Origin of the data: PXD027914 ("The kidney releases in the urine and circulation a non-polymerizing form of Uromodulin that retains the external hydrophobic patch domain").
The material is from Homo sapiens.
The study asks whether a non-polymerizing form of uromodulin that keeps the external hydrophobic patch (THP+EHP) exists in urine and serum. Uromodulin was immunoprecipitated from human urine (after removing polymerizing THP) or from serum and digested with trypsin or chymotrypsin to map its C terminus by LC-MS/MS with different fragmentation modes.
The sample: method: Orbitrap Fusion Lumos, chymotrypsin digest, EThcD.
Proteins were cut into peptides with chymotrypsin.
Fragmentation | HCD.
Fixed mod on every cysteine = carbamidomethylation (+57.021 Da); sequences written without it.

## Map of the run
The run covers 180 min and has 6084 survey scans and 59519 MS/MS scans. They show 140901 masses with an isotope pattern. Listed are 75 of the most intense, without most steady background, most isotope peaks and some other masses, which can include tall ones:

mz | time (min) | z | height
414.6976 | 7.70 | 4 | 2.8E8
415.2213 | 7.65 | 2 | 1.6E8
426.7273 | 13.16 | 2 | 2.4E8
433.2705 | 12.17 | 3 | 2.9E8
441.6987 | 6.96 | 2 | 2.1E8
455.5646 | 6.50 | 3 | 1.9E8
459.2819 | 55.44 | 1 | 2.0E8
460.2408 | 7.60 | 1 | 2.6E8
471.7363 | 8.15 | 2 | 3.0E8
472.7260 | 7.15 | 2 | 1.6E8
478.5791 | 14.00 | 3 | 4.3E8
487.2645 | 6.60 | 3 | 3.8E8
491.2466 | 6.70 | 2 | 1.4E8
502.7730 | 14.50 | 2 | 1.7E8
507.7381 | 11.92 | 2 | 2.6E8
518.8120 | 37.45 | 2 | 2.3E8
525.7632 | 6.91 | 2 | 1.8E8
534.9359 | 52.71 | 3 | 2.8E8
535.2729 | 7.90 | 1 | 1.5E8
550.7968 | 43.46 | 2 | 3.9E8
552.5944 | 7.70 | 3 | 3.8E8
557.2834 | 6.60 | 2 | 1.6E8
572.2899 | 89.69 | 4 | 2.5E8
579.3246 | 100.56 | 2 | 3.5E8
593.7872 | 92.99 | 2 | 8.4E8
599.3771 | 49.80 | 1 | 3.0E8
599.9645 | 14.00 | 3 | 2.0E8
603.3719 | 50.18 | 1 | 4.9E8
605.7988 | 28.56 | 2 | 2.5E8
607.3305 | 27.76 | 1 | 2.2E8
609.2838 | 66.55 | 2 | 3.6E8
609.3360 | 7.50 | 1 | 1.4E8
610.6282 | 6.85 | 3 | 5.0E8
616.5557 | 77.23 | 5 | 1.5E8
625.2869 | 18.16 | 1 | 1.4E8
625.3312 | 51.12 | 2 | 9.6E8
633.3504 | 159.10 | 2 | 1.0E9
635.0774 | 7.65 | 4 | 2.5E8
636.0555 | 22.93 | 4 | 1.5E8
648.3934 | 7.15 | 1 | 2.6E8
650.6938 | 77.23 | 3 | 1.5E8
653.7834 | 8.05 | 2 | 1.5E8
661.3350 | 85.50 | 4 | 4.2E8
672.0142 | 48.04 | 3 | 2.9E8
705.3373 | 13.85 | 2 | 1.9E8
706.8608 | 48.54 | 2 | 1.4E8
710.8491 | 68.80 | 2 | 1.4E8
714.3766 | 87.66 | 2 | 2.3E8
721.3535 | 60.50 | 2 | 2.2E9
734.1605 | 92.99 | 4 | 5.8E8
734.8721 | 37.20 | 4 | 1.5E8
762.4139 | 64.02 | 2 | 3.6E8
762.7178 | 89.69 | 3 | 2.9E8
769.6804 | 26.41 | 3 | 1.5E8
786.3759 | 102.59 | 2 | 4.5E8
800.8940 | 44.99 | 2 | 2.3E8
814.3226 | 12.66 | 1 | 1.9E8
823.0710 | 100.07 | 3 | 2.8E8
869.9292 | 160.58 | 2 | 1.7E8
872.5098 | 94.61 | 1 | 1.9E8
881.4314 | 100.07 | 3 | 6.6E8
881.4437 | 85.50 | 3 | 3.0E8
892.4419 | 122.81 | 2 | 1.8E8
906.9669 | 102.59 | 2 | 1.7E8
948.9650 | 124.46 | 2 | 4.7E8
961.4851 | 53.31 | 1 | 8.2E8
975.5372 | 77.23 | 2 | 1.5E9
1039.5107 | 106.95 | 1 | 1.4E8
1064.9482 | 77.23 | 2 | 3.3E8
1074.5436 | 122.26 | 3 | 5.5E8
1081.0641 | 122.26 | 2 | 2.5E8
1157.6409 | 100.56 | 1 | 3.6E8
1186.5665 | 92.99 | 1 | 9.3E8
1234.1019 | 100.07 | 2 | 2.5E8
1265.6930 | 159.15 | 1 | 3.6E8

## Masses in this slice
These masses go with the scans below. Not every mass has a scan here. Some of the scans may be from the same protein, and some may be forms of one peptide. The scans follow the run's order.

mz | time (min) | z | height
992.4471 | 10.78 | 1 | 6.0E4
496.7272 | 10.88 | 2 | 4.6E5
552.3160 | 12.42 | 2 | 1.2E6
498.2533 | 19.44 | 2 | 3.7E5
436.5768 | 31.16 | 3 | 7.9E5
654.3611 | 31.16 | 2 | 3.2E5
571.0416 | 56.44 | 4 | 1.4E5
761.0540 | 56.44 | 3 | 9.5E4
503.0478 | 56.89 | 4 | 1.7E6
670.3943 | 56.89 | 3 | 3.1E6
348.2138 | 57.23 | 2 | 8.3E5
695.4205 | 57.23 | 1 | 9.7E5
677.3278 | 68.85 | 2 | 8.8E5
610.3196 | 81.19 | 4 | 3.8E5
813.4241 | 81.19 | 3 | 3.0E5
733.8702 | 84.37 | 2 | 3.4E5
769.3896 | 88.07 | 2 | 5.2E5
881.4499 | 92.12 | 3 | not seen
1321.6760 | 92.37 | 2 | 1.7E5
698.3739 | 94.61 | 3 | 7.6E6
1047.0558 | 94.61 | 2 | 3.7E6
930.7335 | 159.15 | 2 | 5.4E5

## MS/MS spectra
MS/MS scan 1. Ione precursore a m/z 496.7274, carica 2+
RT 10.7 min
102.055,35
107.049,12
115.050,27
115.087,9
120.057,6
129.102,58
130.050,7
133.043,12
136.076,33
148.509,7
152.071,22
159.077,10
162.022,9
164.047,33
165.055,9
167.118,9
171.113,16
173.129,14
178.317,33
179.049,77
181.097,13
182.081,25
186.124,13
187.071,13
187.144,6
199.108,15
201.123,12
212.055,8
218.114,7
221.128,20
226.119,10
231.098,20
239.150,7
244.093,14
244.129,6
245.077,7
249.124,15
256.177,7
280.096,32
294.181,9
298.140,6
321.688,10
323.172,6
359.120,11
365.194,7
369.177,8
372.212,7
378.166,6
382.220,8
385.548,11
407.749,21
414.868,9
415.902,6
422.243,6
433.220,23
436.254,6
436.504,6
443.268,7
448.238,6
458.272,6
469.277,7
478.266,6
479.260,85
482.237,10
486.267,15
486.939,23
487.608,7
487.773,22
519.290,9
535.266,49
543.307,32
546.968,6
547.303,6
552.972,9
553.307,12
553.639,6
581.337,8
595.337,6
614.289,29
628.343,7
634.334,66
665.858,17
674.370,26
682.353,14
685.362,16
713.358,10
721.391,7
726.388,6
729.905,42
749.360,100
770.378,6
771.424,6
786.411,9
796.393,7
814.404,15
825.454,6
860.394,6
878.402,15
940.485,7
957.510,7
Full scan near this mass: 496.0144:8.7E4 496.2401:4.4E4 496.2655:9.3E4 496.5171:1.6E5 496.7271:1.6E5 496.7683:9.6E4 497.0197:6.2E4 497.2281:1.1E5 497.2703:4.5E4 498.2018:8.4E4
Interpretation: GGEDVRVTC
Reliability: confident
From: Alpha-2-HS-glycoprotein (AHSG, P12763, Bos taurus), a common contaminant
Marked peaks:
179.05 → y(1)
280.10 → y(2)
535.27 → y(4)
634.33 → y(5)
749.36 → y(6)
878.40 → y(7)
115.05 → b(2)
244.09 → b(3)
359.12 → b(4)
614.29 → b(6)
713.36 → b(7)
814.40 → b(8)
860.39 → y(7)-H2O
796.39 → b(8)-H2O
685.36 → a(7)
786.41 → a(8)
102.06 → Imm-E
133.04 → Imm-C(cam)

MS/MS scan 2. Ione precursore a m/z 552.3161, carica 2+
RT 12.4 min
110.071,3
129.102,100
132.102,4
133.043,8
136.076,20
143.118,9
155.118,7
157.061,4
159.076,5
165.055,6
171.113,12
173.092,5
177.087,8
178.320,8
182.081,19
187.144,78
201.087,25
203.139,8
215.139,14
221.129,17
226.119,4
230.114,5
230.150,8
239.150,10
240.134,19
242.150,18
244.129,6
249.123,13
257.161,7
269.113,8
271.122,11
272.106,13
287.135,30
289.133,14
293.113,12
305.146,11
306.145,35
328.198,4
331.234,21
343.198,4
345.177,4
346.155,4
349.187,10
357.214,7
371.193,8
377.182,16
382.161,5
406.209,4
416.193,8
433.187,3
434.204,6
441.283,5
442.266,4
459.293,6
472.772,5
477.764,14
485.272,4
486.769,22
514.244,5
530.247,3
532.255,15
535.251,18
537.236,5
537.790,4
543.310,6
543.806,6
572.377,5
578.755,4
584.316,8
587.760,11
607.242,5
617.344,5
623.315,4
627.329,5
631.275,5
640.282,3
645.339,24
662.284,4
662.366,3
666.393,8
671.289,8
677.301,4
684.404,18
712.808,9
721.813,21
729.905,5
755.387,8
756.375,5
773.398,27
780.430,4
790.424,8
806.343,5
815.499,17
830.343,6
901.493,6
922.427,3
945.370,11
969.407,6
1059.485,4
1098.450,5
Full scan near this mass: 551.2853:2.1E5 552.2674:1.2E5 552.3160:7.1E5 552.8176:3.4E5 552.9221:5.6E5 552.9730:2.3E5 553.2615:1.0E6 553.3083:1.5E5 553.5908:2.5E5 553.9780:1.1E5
Interpretation: CKGSVIQKAL
Reliability: confident
From: Alpha-2-HS-glycoprotein (AHSG, P12763, Bos taurus), a common contaminant
Marked peaks:
132.10 → y(1)
203.14 → y(2)
331.23 → y(3)
459.29 → y(4)
572.38 → y(5)
815.50 → y(8)
289.13 → b(2)
346.16 → b(3)
433.19 → b(4)
532.26 → b(5)
645.34 → b(6)
773.40 → b(7)
901.49 → b(8)
486.77 → b(9) 2+
441.28 → y(4)-H2O
442.27 → y(4)-NH3
271.12 → b(2)-H2O
272.11 → b(2)-NH3
514.24 → b(5)-H2O
627.33 → b(6)-H2O
755.39 → b(7)-H2O
756.38 → b(7)-NH3
477.76 → b(9)-H2O 2+
133.04 → a(1)
617.34 → a(6)
543.31 → prec-H2O 2+
543.81 → prec-NH3 2+
226.12 → internal GSV-H2O
244.13 → internal GSV
328.20 → internal QKA
357.21 → internal GSVI

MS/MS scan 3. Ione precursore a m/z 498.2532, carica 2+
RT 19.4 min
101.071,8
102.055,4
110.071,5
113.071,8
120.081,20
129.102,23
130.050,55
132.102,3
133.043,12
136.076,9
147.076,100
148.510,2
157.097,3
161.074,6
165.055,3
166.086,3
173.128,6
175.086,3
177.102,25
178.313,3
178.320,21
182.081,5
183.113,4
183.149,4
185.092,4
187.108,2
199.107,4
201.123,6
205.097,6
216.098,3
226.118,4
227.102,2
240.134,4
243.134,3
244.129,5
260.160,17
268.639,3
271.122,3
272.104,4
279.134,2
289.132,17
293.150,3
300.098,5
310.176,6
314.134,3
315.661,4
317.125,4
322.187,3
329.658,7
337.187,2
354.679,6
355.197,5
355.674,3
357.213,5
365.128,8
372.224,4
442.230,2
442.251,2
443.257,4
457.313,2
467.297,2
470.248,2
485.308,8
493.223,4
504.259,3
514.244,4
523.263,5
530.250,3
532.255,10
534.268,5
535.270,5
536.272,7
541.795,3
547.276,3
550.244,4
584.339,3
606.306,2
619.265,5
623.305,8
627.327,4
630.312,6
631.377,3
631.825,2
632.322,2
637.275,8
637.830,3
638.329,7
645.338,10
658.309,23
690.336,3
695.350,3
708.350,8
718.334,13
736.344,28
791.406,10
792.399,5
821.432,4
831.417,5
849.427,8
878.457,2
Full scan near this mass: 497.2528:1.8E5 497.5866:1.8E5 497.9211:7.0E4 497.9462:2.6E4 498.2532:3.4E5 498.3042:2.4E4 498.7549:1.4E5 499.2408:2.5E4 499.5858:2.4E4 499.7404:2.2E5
Interpretation: GFCKGSVIQ
Reliability: confident
From: Alpha-2-HS-glycoprotein (AHSG, P12763, Bos taurus), a common contaminant
Marked peaks:
147.08 → y(1)
260.16 → y(2)
631.38 → y(6)
791.41 → y(7)
205.10 → b(2)
365.13 → b(3)
493.22 → b(4)
550.24 → b(5)
637.28 → b(6)
736.34 → b(7)
849.43 → b(8)
130.05 → y(1)-NH3
243.13 → y(2)-NH3
619.27 → b(6)-H2O
718.33 → b(7)-H2O
831.42 → b(8)-H2O
177.10 → a(2)
708.35 → a(7)
821.43 → a(8)
187.11 → internal SV
226.12 → internal GSV-H2O
244.13 → internal GSV
289.13 → internal CK
357.21 → internal GSVI
372.22 → internal KGSV
101.07 → Imm-Q
120.08 → Imm-F
133.04 → Imm-C(cam)

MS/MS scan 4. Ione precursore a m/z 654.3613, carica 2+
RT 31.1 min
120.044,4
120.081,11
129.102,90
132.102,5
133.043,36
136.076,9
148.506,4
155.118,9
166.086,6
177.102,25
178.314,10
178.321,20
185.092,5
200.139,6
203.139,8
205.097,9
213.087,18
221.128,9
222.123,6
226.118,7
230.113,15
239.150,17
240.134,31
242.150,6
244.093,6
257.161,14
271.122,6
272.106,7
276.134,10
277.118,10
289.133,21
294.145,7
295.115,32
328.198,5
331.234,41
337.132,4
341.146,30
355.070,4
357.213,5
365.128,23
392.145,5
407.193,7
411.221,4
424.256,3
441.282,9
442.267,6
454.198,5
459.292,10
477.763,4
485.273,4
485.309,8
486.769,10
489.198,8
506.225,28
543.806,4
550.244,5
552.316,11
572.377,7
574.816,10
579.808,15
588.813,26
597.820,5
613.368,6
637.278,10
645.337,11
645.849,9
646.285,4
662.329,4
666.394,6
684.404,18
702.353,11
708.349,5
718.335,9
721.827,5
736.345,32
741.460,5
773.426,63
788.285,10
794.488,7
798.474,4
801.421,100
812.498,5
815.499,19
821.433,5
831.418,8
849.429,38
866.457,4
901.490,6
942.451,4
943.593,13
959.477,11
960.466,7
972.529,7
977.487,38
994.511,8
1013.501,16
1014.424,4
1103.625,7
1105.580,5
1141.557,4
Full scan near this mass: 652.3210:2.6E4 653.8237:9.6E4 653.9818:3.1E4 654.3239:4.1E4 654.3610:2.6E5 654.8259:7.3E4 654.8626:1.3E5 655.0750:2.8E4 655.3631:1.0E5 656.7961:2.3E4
Against scan 2, this peptide measures about 204.09 Da heavier. The peaks in common include that scan's y(1), y(2), y(3), y(4), y(5) and y(8). Moved by the same mass: that scan's b(3) to 550.24 (b(5) here), b(4) to 637.28 (b(6) here), b(5) to 736.35 (b(7) here), b(6) to 849.43 (b(8) here), b(7) to 977.49 (b(9) here).
Interpretation: GFCKGSVIQKAL
Reliability: confident
From: Alpha-2-HS-glycoprotein (AHSG, P12763, Bos taurus), a common contaminant
Marked peaks:
132.10 → y(1)
203.14 → y(2)
331.23 → y(3)
459.29 → y(4)
572.38 → y(5)
815.50 → y(8)
943.59 → y(9)
1103.63 → y(10)
552.32 → y(10) 2+
205.10 → b(2)
365.13 → b(3)
550.24 → b(5)
637.28 → b(6)
736.35 → b(7)
849.43 → b(8)
977.49 → b(9)
1105.58 → b(10)
588.81 → b(11) 2+
441.28 → y(4)-H2O
442.27 → y(4)-NH3
798.47 → y(8)-NH3
543.81 → y(10)-NH3 2+
718.34 → b(7)-H2O
831.42 → b(8)-H2O
959.48 → b(9)-H2O
960.47 → b(9)-NH3
579.81 → b(11)-H2O 2+
177.10 → a(2)
337.13 → a(3)
708.35 → a(7)
821.43 → a(8)
645.85 → prec-NH3 2+
328.20 → internal QKA
357.21 → internal GSVI
120.08 → Imm-F
133.04 → Imm-C(cam)

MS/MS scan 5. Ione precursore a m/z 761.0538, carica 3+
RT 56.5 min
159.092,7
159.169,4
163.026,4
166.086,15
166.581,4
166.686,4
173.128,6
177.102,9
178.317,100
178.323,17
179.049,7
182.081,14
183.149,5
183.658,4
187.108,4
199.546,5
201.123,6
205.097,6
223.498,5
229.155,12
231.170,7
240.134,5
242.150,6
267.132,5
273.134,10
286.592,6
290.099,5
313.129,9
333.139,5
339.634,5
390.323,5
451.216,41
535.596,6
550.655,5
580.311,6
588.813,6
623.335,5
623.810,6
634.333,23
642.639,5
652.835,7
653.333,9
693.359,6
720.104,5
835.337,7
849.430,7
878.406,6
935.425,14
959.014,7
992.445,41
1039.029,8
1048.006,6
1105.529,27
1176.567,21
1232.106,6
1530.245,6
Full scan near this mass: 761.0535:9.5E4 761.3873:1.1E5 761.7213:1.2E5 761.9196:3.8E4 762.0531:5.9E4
Against scan 4, this peptide measures about 973.43 Da heavier. Recurring here: that scan's b(2), b(8) and b(11) 2+. Moved by the same mass, divided by the ion's charge: that scan's y(1) to 1105.53 (y(10) here), y(2) to 1176.57 (y(11) here), y(10) 2+ to 1039.03 (y(19) 2+ here).
Interpretation: GFCKGSVIQKALGGEDVRVTC
Reliability: confident
From: Alpha-2-HS-glycoprotein (AHSG, P12763, Bos taurus), a common contaminant
Marked peaks:
179.05 → y(1)
634.33 → y(5)
878.41 → y(7)
935.43 → y(8)
992.45 → y(9)
1105.53 → y(10)
1176.57 → y(11)
652.84 → y(12) 2+
959.01 → y(18) 2+
1039.03 → y(19) 2+
205.10 → b(2)
849.43 → b(8)
588.81 → b(11) 2+
177.10 → a(2)
242.15 → internal ALG
653.33 → y(12) 2+ isotope

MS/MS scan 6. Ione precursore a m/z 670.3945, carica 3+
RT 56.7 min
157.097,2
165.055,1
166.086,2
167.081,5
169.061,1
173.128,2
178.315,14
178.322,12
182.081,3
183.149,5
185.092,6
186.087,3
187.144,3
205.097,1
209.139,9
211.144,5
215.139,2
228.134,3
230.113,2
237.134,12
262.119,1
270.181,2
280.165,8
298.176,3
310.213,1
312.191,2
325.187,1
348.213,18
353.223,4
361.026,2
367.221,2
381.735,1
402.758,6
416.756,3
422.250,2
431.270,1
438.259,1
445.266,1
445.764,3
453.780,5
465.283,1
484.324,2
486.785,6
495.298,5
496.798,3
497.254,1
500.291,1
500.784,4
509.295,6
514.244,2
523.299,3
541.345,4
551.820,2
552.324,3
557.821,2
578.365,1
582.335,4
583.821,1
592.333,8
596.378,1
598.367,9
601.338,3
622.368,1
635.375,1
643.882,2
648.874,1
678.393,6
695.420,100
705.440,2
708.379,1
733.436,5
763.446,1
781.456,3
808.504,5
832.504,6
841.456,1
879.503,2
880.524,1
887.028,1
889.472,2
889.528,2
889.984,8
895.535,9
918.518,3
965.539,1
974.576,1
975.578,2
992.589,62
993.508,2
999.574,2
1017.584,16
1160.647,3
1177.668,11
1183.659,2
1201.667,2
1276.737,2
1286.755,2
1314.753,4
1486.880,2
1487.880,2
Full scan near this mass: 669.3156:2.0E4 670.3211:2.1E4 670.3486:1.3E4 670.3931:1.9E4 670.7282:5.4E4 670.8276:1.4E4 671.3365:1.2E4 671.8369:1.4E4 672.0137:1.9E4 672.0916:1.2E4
Interpretation: HVGKTPIVGQPSIPGGPVRL
Reliability: confident
From: Alpha-2-HS-glycoprotein (AHSG, P12763, Bos taurus), a common contaminant
Marked peaks:
484.32 → y(4)
541.35 → y(5)
598.37 → y(6)
695.42 → y(7)
348.21 → y(7) 2+
808.50 → y(8)
895.54 → y(9)
992.59 → y(10)
496.80 → y(10) 2+
1177.67 → y(12)
1276.74 → y(13)
1486.88 → y(15)
887.03 → y(18) 2+
237.13 → b(2)
422.25 → b(4)
523.30 → b(5)
733.44 → b(7)
367.22 → b(7) 2+
832.50 → b(8)
416.76 → b(8) 2+
889.53 → b(9)
445.27 → b(9) 2+
1017.58 → b(10)
509.30 → b(10) 2+
557.82 → b(11) 2+
1201.67 → b(12)
601.34 → b(12) 2+
1314.75 → b(13)
678.39 → y(7)-NH3
974.58 → y(10)-H2O
551.82 → y(11)-H2O 2+
1160.65 → y(12)-NH3
999.57 → b(10)-H2O
500.29 → b(10)-H2O 2+
500.78 → b(10)-NH3 2+
1183.66 → b(12)-H2O
592.33 → b(12)-H2O 2+
648.87 → b(13)-H2O 2+
209.14 → a(2)
705.44 → a(7)
1286.76 → a(13)
157.10 → internal VG
167.08 → internal PS-H2O
183.15 → internal PI-CO
185.09 → internal PS
186.09 → internal GQ
211.14 → internal PI
270.18 → internal IVG
280.17 → internal PSI-H2O
298.18 → internal PSI
310.21 → internal PIV
312.19 → internal TPI
325.19 → internal IPGG
552.32 → y(11)-H2O 2+ isotope
1487.88 → y(15) isotope

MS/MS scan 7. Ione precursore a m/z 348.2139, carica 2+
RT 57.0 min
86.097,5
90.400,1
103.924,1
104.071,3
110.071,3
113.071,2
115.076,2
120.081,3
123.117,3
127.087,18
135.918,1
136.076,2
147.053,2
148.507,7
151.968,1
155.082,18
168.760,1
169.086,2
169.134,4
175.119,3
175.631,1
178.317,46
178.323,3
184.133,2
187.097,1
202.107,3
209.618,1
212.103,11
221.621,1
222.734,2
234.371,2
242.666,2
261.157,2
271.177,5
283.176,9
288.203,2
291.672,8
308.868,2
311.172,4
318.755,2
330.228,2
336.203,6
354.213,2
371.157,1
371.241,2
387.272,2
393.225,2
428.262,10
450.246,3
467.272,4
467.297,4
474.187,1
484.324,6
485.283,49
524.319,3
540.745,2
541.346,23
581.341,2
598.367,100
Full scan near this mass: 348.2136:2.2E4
Compared with scan 6, the neutral mass is about 1313.75 Da lighter. The peaks in common include scan 6's y(4), y(5) and y(6).
Interpretation: PGGPVRL
Reliability: confident
From: Alpha-2-HS-glycoprotein (AHSG, P12763, Bos taurus), a common contaminant
Marked peaks:
288.20 → y(2)
387.27 → y(3)
484.32 → y(4)
242.67 → y(4) 2+
541.35 → y(5)
271.18 → y(5) 2+
598.37 → y(6)
155.08 → b(2)
212.10 → b(3)
467.30 → y(4)-NH3
524.32 → y(5)-NH3
581.34 → y(6)-NH3
127.09 → a(2)
311.17 → internal GGPV
86.10 → Imm-L/I

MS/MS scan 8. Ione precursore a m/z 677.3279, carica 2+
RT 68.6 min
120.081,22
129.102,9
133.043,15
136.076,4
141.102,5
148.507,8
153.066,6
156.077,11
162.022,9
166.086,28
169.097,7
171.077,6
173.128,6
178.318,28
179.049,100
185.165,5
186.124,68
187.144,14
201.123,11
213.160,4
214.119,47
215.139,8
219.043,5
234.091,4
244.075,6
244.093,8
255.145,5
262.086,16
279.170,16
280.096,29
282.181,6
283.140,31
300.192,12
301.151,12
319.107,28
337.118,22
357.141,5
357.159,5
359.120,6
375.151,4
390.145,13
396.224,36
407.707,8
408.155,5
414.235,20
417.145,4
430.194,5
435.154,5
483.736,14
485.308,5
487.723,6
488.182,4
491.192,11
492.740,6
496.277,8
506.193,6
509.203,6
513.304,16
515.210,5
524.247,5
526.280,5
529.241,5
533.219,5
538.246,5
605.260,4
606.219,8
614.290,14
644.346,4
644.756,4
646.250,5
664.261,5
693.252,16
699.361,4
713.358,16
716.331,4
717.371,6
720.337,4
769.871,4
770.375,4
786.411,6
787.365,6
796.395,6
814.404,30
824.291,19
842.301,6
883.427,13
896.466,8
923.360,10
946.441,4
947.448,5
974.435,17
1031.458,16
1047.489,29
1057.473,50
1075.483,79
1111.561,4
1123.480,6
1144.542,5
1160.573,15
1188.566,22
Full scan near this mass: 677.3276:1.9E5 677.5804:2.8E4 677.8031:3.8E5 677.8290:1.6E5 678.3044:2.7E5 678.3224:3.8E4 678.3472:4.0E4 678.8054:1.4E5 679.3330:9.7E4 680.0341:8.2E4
Relative to scan 1, the neutral mass is about 361.20 Da heavier. Recurring here: scan 1's b(3), b(4), b(6), b(7) and b(8). Shifted by that mass: that scan's y(4) to 896.47 (y(7) here).
Interpretation: GGEDVRVTCTLF
Reliability: confident
From: Alpha-2-HS-glycoprotein (AHSG, P12763, Bos taurus), a common contaminant
Marked peaks:
166.09 → y(1)
279.17 → y(2)
896.47 → y(7)
244.09 → b(3)
359.12 → b(4)
614.29 → b(6)
713.36 → b(7)
814.40 → b(8)
407.71 → b(8) 2+
974.44 → b(9)
487.72 → b(9) 2+
1075.48 → b(10)
538.25 → b(10) 2+
1188.57 → b(11)
796.40 → b(8)-H2O
1057.47 → b(10)-H2O
529.24 → b(10)-H2O 2+
786.41 → a(8)
946.44 → a(9)
1047.49 → a(10)
1160.57 → a(11)
120.08 → Imm-F
133.04 → Imm-C(cam)
947.45 → a(9) isotope

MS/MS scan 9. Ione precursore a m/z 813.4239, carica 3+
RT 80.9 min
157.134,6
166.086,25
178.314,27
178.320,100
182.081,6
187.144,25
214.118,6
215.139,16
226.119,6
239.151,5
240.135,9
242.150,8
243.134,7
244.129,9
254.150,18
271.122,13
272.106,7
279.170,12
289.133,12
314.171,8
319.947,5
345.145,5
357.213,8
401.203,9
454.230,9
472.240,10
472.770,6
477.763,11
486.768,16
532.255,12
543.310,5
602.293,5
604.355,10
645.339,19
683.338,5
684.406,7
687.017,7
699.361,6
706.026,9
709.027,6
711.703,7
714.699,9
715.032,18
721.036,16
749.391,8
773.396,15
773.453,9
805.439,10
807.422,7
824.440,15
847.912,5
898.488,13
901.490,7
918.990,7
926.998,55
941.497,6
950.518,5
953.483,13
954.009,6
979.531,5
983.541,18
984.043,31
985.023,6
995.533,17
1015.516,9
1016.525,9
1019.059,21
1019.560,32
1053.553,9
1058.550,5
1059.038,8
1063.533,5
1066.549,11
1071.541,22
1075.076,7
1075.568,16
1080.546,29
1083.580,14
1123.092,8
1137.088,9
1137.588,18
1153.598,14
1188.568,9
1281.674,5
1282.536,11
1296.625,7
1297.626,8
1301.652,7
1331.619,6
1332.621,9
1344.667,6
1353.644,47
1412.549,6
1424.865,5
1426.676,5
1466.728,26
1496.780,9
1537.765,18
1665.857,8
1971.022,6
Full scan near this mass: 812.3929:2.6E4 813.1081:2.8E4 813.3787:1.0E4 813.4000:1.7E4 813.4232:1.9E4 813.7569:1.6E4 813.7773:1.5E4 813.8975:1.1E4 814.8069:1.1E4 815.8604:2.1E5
Relative to scan 8, this peptide measures about 1084.61 Da heavier. Recurring here: scan 8's y(1) and y(2). Shifted by that mass, divided by the ion's charge: that scan's b(10) 2+ to 1080.55 (b(20) 2+ here).
Interpretation: CKGSVIQKALGGEDVRVTCTLF
Reliability: confident
From: Alpha-2-HS-glycoprotein (AHSG, P12763, Bos taurus), a common contaminant
Marked peaks:
166.09 → y(1)
279.17 → y(2)
995.53 → y(8)
1296.63 → y(11)
1353.64 → y(12)
1466.73 → y(13)
1537.77 → y(14)
1665.86 → y(15)
954.01 → y(17) 2+
1075.57 → y(20) 2+
289.13 → b(2)
532.26 → b(5)
645.34 → b(6)
773.40 → b(7)
901.49 → b(8)
486.77 → b(9) 2+
543.31 → b(10) 2+
1080.55 → b(20) 2+
1137.09 → b(21) 2+
271.12 → b(2)-H2O
272.11 → b(2)-NH3
314.17 → b(6)-H2O 2+
477.76 → b(9)-H2O 2+
941.50 → b(18)-NH3 2+
1071.54 → b(20)-H2O 2+
807.42 → prec-H2O 3+
226.12 → internal GSV-H2O
242.15 → internal ALG
244.13 → internal GSV
357.21 → internal GSVI
1137.59 → b(21) 2+ isotope
1297.63 → y(11) isotope

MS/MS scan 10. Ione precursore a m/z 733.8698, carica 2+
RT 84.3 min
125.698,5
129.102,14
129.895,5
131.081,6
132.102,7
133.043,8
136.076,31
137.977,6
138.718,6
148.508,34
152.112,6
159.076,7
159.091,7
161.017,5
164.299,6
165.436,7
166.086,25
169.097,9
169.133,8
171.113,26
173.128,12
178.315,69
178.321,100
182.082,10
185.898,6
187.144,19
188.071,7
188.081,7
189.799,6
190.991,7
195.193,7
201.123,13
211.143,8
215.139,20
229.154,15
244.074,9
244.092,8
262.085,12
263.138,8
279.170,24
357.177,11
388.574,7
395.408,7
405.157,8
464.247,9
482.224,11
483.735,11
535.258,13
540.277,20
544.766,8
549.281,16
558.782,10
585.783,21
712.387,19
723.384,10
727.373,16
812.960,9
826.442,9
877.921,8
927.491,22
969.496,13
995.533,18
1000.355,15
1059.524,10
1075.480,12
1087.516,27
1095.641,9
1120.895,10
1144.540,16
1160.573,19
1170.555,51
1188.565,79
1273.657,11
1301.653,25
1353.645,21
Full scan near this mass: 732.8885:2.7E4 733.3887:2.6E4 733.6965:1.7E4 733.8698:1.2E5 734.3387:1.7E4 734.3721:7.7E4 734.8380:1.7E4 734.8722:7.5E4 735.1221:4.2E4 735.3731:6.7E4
Relative to scan 8, the neutral mass is about 113.08 Da heavier. Shared peaks include scan 8's y(1) and y(2). Shifted by that mass, divided by the ion's charge: that scan's b(3) to 357.18 (b(4) here), b(6) to 727.37 (b(7) here), b(7) to 826.44 (b(8) here), b(8) to 927.49 (b(9) here), b(8) 2+ to 464.25 (b(9) 2+ here).
Interpretation: LGGEDVRVTCTLF
Reliability: confident
From: Alpha-2-HS-glycoprotein (AHSG, P12763, Bos taurus), a common contaminant
Marked peaks:
166.09 → y(1)
279.17 → y(2)
995.53 → y(8)
1353.65 → y(12)
171.11 → b(2)
357.18 → b(4)
727.37 → b(7)
826.44 → b(8)
927.49 → b(9)
464.25 → b(9) 2+
1087.52 → b(10)
1188.57 → b(11)
1301.65 → b(12)
535.26 → b(10)-H2O 2+
1170.56 → b(11)-H2O
585.78 → b(11)-H2O 2+
1059.52 → a(10)
1160.57 → a(11)
1273.66 → a(12)
244.09 → internal GGE
133.04 → Imm-C(cam)

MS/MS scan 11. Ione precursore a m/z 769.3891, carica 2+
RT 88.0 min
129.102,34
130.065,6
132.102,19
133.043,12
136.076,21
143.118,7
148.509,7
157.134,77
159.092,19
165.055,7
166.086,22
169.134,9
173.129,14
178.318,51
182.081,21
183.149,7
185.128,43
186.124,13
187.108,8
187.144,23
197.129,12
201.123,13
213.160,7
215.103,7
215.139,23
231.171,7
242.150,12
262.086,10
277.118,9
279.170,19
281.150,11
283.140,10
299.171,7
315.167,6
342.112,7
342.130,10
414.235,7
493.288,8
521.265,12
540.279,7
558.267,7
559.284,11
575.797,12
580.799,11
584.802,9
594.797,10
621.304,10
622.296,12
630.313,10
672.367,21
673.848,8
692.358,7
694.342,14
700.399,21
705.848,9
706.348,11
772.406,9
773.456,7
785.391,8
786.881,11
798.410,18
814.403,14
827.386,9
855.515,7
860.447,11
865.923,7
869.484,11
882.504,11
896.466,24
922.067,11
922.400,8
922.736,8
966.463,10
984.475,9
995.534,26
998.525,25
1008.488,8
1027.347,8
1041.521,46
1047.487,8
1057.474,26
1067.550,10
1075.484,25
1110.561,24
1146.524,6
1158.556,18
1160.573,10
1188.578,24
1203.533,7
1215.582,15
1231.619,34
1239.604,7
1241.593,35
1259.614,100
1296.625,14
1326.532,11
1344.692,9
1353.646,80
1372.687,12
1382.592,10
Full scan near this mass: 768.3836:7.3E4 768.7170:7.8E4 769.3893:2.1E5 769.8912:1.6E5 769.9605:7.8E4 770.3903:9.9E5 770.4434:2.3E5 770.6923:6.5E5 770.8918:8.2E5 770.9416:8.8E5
Relative to scan 10, the neutral mass is about 71.04 Da heavier. Recurring here: scan 10's y(1), y(2), y(8) and y(12). Shifted by that mass: that scan's b(2) to 242.15 (b(3) here), b(7) to 798.41 (b(8) here), b(9) to 998.53 (b(10) here), b(10) to 1158.56 (b(11) here), b(11) to 1259.61 (b(12) here).
Interpretation: ALGGEDVRVTCTLF
Reliability: confident
From: Alpha-2-HS-glycoprotein (AHSG, P12763, Bos taurus), a common contaminant
Marked peaks:
166.09 → y(1)
279.17 → y(2)
896.47 → y(7)
995.53 → y(8)
1110.56 → y(9)
1239.60 → y(10)
1296.63 → y(11)
1353.65 → y(12)
185.13 → b(2)
242.15 → b(3)
299.17 → b(4)
798.41 → b(8)
998.53 → b(10)
1158.56 → b(11)
1259.61 → b(12)
1372.69 → b(13)
1241.59 → b(12)-H2O
621.30 → b(12)-H2O 2+
157.13 → a(2)
1344.69 → a(13)
133.04 → Imm-C(cam)

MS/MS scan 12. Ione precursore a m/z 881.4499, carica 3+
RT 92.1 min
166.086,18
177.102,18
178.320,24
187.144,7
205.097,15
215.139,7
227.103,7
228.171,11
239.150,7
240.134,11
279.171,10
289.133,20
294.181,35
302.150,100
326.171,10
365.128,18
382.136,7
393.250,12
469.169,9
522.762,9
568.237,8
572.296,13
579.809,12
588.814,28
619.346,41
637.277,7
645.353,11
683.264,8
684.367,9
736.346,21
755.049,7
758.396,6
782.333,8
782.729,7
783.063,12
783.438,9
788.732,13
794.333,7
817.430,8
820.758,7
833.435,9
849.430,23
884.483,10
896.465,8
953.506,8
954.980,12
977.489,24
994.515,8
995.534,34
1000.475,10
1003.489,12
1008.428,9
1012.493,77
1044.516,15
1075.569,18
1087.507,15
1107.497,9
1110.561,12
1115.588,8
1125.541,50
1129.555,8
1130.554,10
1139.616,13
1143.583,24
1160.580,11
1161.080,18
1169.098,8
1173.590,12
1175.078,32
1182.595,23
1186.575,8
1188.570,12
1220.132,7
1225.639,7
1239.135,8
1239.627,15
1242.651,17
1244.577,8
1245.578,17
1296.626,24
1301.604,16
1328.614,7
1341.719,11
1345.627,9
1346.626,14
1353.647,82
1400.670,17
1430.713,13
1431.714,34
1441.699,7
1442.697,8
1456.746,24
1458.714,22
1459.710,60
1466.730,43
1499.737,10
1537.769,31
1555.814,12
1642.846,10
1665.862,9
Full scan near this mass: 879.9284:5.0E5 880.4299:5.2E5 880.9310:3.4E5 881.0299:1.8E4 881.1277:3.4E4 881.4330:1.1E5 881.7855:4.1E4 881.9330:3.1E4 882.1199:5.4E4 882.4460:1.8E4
Against scan 9, this peptide measures about 204.08 Da heavier. Recurring here: that scan's y(2), y(8), y(11), y(12), y(13), y(14), y(15) and y(20) 2+. Moved by the same mass, divided by the ion's charge: scan 9's b(5) to 736.35 (b(7) here), b(6) to 849.43 (b(8) here), b(7) to 977.49 (b(9) here), b(9) 2+ to 588.81 (b(11) 2+ here), b(10) 2+ to 645.35 (b(12) 2+ here).
Interpretation: GFCKGSVIQKALGGEDVRVTCTLF
Reliability: confident
From: Alpha-2-HS-glycoprotein (AHSG, P12763, Bos taurus), a common contaminant
Marked peaks:
166.09 → y(1)
279.17 → y(2)
896.47 → y(7)
995.53 → y(8)
1110.56 → y(9)
1296.63 → y(11)
1353.65 → y(12)
1466.73 → y(13)
1537.77 → y(14)
1665.86 → y(15)
833.44 → y(15) 2+
1075.57 → y(20) 2+
1139.62 → y(21) 2+
205.10 → b(2)
365.13 → b(3)
637.28 → b(6)
736.35 → b(7)
849.43 → b(8)
977.49 → b(9)
588.81 → b(11) 2+
645.35 → b(12) 2+
1182.60 → b(22) 2+
1239.14 → b(23) 2+
579.81 → b(11)-H2O 2+
1173.59 → b(22)-H2O 2+
177.10 → a(2)
1239.63 → b(23) 2+ isotope

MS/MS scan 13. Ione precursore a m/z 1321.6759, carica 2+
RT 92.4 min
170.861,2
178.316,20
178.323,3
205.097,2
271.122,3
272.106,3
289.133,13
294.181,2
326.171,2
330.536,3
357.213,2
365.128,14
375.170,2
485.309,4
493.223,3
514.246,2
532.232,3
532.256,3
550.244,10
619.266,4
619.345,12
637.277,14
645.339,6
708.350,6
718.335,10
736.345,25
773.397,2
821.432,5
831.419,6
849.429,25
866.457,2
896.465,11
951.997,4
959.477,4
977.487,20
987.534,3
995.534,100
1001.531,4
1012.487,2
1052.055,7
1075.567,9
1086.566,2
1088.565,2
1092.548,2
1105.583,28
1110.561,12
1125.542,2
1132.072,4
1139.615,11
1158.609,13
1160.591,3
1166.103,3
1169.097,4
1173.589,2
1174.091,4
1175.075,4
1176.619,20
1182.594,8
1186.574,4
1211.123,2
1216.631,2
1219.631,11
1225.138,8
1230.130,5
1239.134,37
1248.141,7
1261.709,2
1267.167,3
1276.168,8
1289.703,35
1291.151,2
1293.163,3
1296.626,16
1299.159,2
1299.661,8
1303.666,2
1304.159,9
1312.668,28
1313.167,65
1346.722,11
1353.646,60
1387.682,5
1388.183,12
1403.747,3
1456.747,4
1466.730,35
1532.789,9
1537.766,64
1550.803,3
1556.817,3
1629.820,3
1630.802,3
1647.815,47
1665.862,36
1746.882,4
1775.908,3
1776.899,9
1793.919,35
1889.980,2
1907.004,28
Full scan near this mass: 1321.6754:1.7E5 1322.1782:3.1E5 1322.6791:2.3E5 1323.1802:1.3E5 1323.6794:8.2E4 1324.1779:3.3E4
Same neutral mass as scan 12, in a different charge state and at about the same time. Shared peaks include that scan's y(9), y(11), y(12), y(13), y(14), y(15), y(20) 2+ and y(21) 2+.
Interpretation: GFCKGSVIQKALGGEDVRVTCTLF
Reliability: confident
From: Alpha-2-HS-glycoprotein (AHSG, P12763, Bos taurus), a common contaminant
Marked peaks:
896.47 → y(7)
995.53 → y(8)
1110.56 → y(9)
1296.63 → y(11)
1353.65 → y(12)
1466.73 → y(13)
1537.77 → y(14)
1665.86 → y(15)
1793.92 → y(16)
1907.00 → y(17)
1075.57 → y(20) 2+
1139.62 → y(21) 2+
1219.63 → y(22) 2+
1293.16 → y(23) 2+
205.10 → b(2)
365.13 → b(3)
493.22 → b(4)
550.24 → b(5)
637.28 → b(6)
736.35 → b(7)
849.43 → b(8)
977.49 → b(9)
1105.58 → b(10)
1176.62 → b(11)
1289.70 → b(12)
1346.72 → b(13)
1403.75 → b(14)
1532.79 → b(15)
1647.82 → b(16)
1746.88 → b(17)
952.00 → b(18) 2+
1001.53 → b(19) 2+
1052.06 → b(20) 2+
1132.07 → b(21) 2+
1182.59 → b(22) 2+
1239.13 → b(23) 2+
1092.55 → y(9)-H2O
1775.91 → y(16)-H2O
1776.90 → y(16)-NH3
1889.98 → y(17)-NH3
1211.12 → y(22)-NH3 2+
532.23 → b(5)-H2O
619.27 → b(6)-H2O
718.34 → b(7)-H2O
831.42 → b(8)-H2O
959.48 → b(9)-H2O
1088.57 → b(10)-NH3
1158.61 → b(11)-H2O
1630.80 → b(16)-NH3
1173.59 → b(22)-H2O 2+
1174.09 → b(22)-NH3 2+
1230.13 → b(23)-H2O 2+
708.35 → a(7)
821.43 → a(8)
1261.71 → a(12)
1312.67 → prec-H2O 2+
1313.17 → prec-NH3 2+
289.13 → internal CK
357.21 → internal GSVI
375.17 → internal CTL

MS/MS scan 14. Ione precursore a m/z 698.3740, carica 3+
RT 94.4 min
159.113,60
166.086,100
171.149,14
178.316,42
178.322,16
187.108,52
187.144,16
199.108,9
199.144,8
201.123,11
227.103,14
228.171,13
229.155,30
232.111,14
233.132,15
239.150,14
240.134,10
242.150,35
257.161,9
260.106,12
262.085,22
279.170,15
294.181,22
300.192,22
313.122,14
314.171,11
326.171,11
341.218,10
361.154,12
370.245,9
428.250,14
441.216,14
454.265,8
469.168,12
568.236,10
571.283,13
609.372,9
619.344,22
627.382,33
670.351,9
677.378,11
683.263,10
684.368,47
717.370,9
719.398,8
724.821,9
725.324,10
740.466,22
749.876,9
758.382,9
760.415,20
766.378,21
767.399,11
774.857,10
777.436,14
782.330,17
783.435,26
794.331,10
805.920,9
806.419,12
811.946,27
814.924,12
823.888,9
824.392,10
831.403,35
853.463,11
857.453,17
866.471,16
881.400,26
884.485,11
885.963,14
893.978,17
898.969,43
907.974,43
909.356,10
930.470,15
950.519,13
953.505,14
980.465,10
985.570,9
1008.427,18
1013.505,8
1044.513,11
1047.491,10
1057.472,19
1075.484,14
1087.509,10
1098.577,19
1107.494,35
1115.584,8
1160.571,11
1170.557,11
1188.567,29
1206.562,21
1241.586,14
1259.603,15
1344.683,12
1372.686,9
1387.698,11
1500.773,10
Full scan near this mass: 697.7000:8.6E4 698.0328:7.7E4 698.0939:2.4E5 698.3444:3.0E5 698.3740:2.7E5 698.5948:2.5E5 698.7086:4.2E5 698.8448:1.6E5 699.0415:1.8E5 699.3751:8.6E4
Against scan 9, this peptide measures about 345.15 Da lighter. Shared peaks include scan 9's y(1) and y(2). Shifted by that mass, divided by the ion's charge: that scan's b(5) to 187.11 (b(2) here), b(6) to 300.19 (b(3) here), b(7) to 428.25 (b(4) here), b(20) 2+ to 907.97 (b(17) 2+ here).
Interpretation: SVIQKALGGEDVRVTCTLF
Reliability: confident
From: Alpha-2-HS-glycoprotein (AHSG, P12763, Bos taurus), a common contaminant
Marked peaks:
166.09 → y(1)
279.17 → y(2)
187.11 → b(2)
300.19 → b(3)
428.25 → b(4)
627.38 → b(6)
740.47 → b(7)
1098.58 → b(11)
677.38 → b(13) 2+
777.44 → b(15) 2+
857.45 → b(16) 2+
907.97 → b(17) 2+
609.37 → b(6)-H2O
898.97 → b(17)-H2O 2+
159.11 → a(2)
242.15 → internal ALG
341.22 → internal VIQ
361.15 → internal VTC
370.25 → internal IQK

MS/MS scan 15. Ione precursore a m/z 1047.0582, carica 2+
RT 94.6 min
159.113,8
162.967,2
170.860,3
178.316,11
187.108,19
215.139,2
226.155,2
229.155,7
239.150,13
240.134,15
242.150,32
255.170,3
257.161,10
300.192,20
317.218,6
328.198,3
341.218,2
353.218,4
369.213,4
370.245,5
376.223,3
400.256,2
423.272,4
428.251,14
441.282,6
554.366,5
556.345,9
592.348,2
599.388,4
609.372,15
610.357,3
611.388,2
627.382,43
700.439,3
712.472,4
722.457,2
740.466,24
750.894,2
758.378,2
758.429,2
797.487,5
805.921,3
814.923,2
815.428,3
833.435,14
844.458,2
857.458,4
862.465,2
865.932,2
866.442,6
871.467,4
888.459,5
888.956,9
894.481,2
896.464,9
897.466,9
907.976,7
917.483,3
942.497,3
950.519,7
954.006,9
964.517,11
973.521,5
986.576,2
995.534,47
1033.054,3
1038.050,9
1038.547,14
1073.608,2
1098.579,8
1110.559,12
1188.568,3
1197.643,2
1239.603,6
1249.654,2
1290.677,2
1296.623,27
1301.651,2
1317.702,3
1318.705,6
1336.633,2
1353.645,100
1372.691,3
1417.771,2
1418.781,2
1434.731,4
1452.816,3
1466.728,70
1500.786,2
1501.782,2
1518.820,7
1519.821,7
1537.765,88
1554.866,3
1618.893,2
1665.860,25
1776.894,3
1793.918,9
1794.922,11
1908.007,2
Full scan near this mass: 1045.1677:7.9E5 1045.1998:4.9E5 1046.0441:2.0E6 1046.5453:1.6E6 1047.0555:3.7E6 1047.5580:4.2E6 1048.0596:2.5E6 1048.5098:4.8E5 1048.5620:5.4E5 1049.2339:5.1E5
The same neutral mass as scan 14, in a different charge state and at about the same time. Recurring here: scan 14's b(2), b(3), b(4), b(6), b(7), b(11), b(16) 2+ and b(17) 2+.
Interpretation: SVIQKALGGEDVRVTCTLF
Reliability: confident
From: Alpha-2-HS-glycoprotein (AHSG, P12763, Bos taurus), a common contaminant
Marked peaks:
896.46 → y(7)
995.53 → y(8)
1110.56 → y(9)
1239.60 → y(10)
1296.62 → y(11)
1353.65 → y(12)
1466.73 → y(13)
1537.77 → y(14)
1665.86 → y(15)
833.44 → y(15) 2+
1793.92 → y(16)
897.47 → y(16) 2+
954.01 → y(17) 2+
187.11 → b(2)
300.19 → b(3)
428.25 → b(4)
556.35 → b(5)
627.38 → b(6)
740.47 → b(7)
797.49 → b(8)
1098.58 → b(11)
1197.64 → b(12)
1452.82 → b(14)
857.46 → b(16) 2+
907.98 → b(17) 2+
964.52 → b(18) 2+
1776.89 → y(16)-NH3
888.46 → y(16)-H2O 2+
888.96 → y(16)-NH3 2+
609.37 → b(6)-H2O
610.36 → b(6)-NH3
722.46 → b(7)-H2O
159.11 → a(2)
400.26 → a(4)
599.39 → a(6)
712.47 → a(7)
1038.05 → prec-H2O 2+
1038.55 → prec-NH3 2+
215.14 → internal TL
242.15 → internal IQ
257.16 → internal QK
328.20 → internal QKA
341.22 → internal VIQ
370.25 → internal IQK
441.28 → internal IQKA
1794.92 → y(16) isotope

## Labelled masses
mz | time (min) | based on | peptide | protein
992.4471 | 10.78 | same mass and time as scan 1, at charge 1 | GGEDVRVTC | AHSG of Bos taurus, a contaminant
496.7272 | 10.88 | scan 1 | GGEDVRVTC | AHSG of Bos taurus, a contaminant
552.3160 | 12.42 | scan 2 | CKGSVIQKAL | AHSG of Bos taurus, a contaminant
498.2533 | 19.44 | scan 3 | GFCKGSVIQ | AHSG of Bos taurus, a contaminant
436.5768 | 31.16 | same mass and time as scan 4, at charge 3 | GFCKGSVIQKAL | AHSG of Bos taurus, a contaminant
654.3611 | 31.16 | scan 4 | GFCKGSVIQKAL | AHSG of Bos taurus, a contaminant
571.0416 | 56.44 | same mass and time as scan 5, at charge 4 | GFCKGSVIQKALGGEDVRVTC | AHSG of Bos taurus, a contaminant
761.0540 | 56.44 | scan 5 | GFCKGSVIQKALGGEDVRVTC | AHSG of Bos taurus, a contaminant
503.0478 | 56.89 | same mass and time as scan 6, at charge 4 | HVGKTPIVGQPSIPGGPVRL | AHSG of Bos taurus, a contaminant
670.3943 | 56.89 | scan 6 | HVGKTPIVGQPSIPGGPVRL | AHSG of Bos taurus, a contaminant
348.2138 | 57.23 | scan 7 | PGGPVRL | AHSG of Bos taurus, a contaminant
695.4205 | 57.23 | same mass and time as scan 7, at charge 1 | PGGPVRL | AHSG of Bos taurus, a contaminant
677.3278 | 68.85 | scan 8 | GGEDVRVTCTLF | AHSG of Bos taurus, a contaminant
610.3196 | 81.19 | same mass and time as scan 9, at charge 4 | CKGSVIQKALGGEDVRVTCTLF | AHSG of Bos taurus, a contaminant
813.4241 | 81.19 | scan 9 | CKGSVIQKALGGEDVRVTCTLF | AHSG of Bos taurus, a contaminant
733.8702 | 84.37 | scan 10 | LGGEDVRVTCTLF | AHSG of Bos taurus, a contaminant
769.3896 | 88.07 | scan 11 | ALGGEDVRVTCTLF | AHSG of Bos taurus, a contaminant
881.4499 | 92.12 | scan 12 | GFCKGSVIQKALGGEDVRVTCTLF | AHSG of Bos taurus, a contaminant
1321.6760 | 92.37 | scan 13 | GFCKGSVIQKALGGEDVRVTCTLF | AHSG of Bos taurus, a contaminant
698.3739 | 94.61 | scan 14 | SVIQKALGGEDVRVTCTLF | AHSG of Bos taurus, a contaminant
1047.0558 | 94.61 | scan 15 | SVIQKALGGEDVRVTCTLF | AHSG of Bos taurus, a contaminant
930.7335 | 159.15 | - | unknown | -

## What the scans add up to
- Scans 1, 2, 3, 4, 5, 6, 7, 8, 9, 10, 11, 12, 13, 14 and 15: 13 peptides of Alpha-2-HS-glycoprotein (AHSG, P12763, Bos taurus), a common contaminant. These scans cover residues 228-251 and 330-349 of its 359 residues.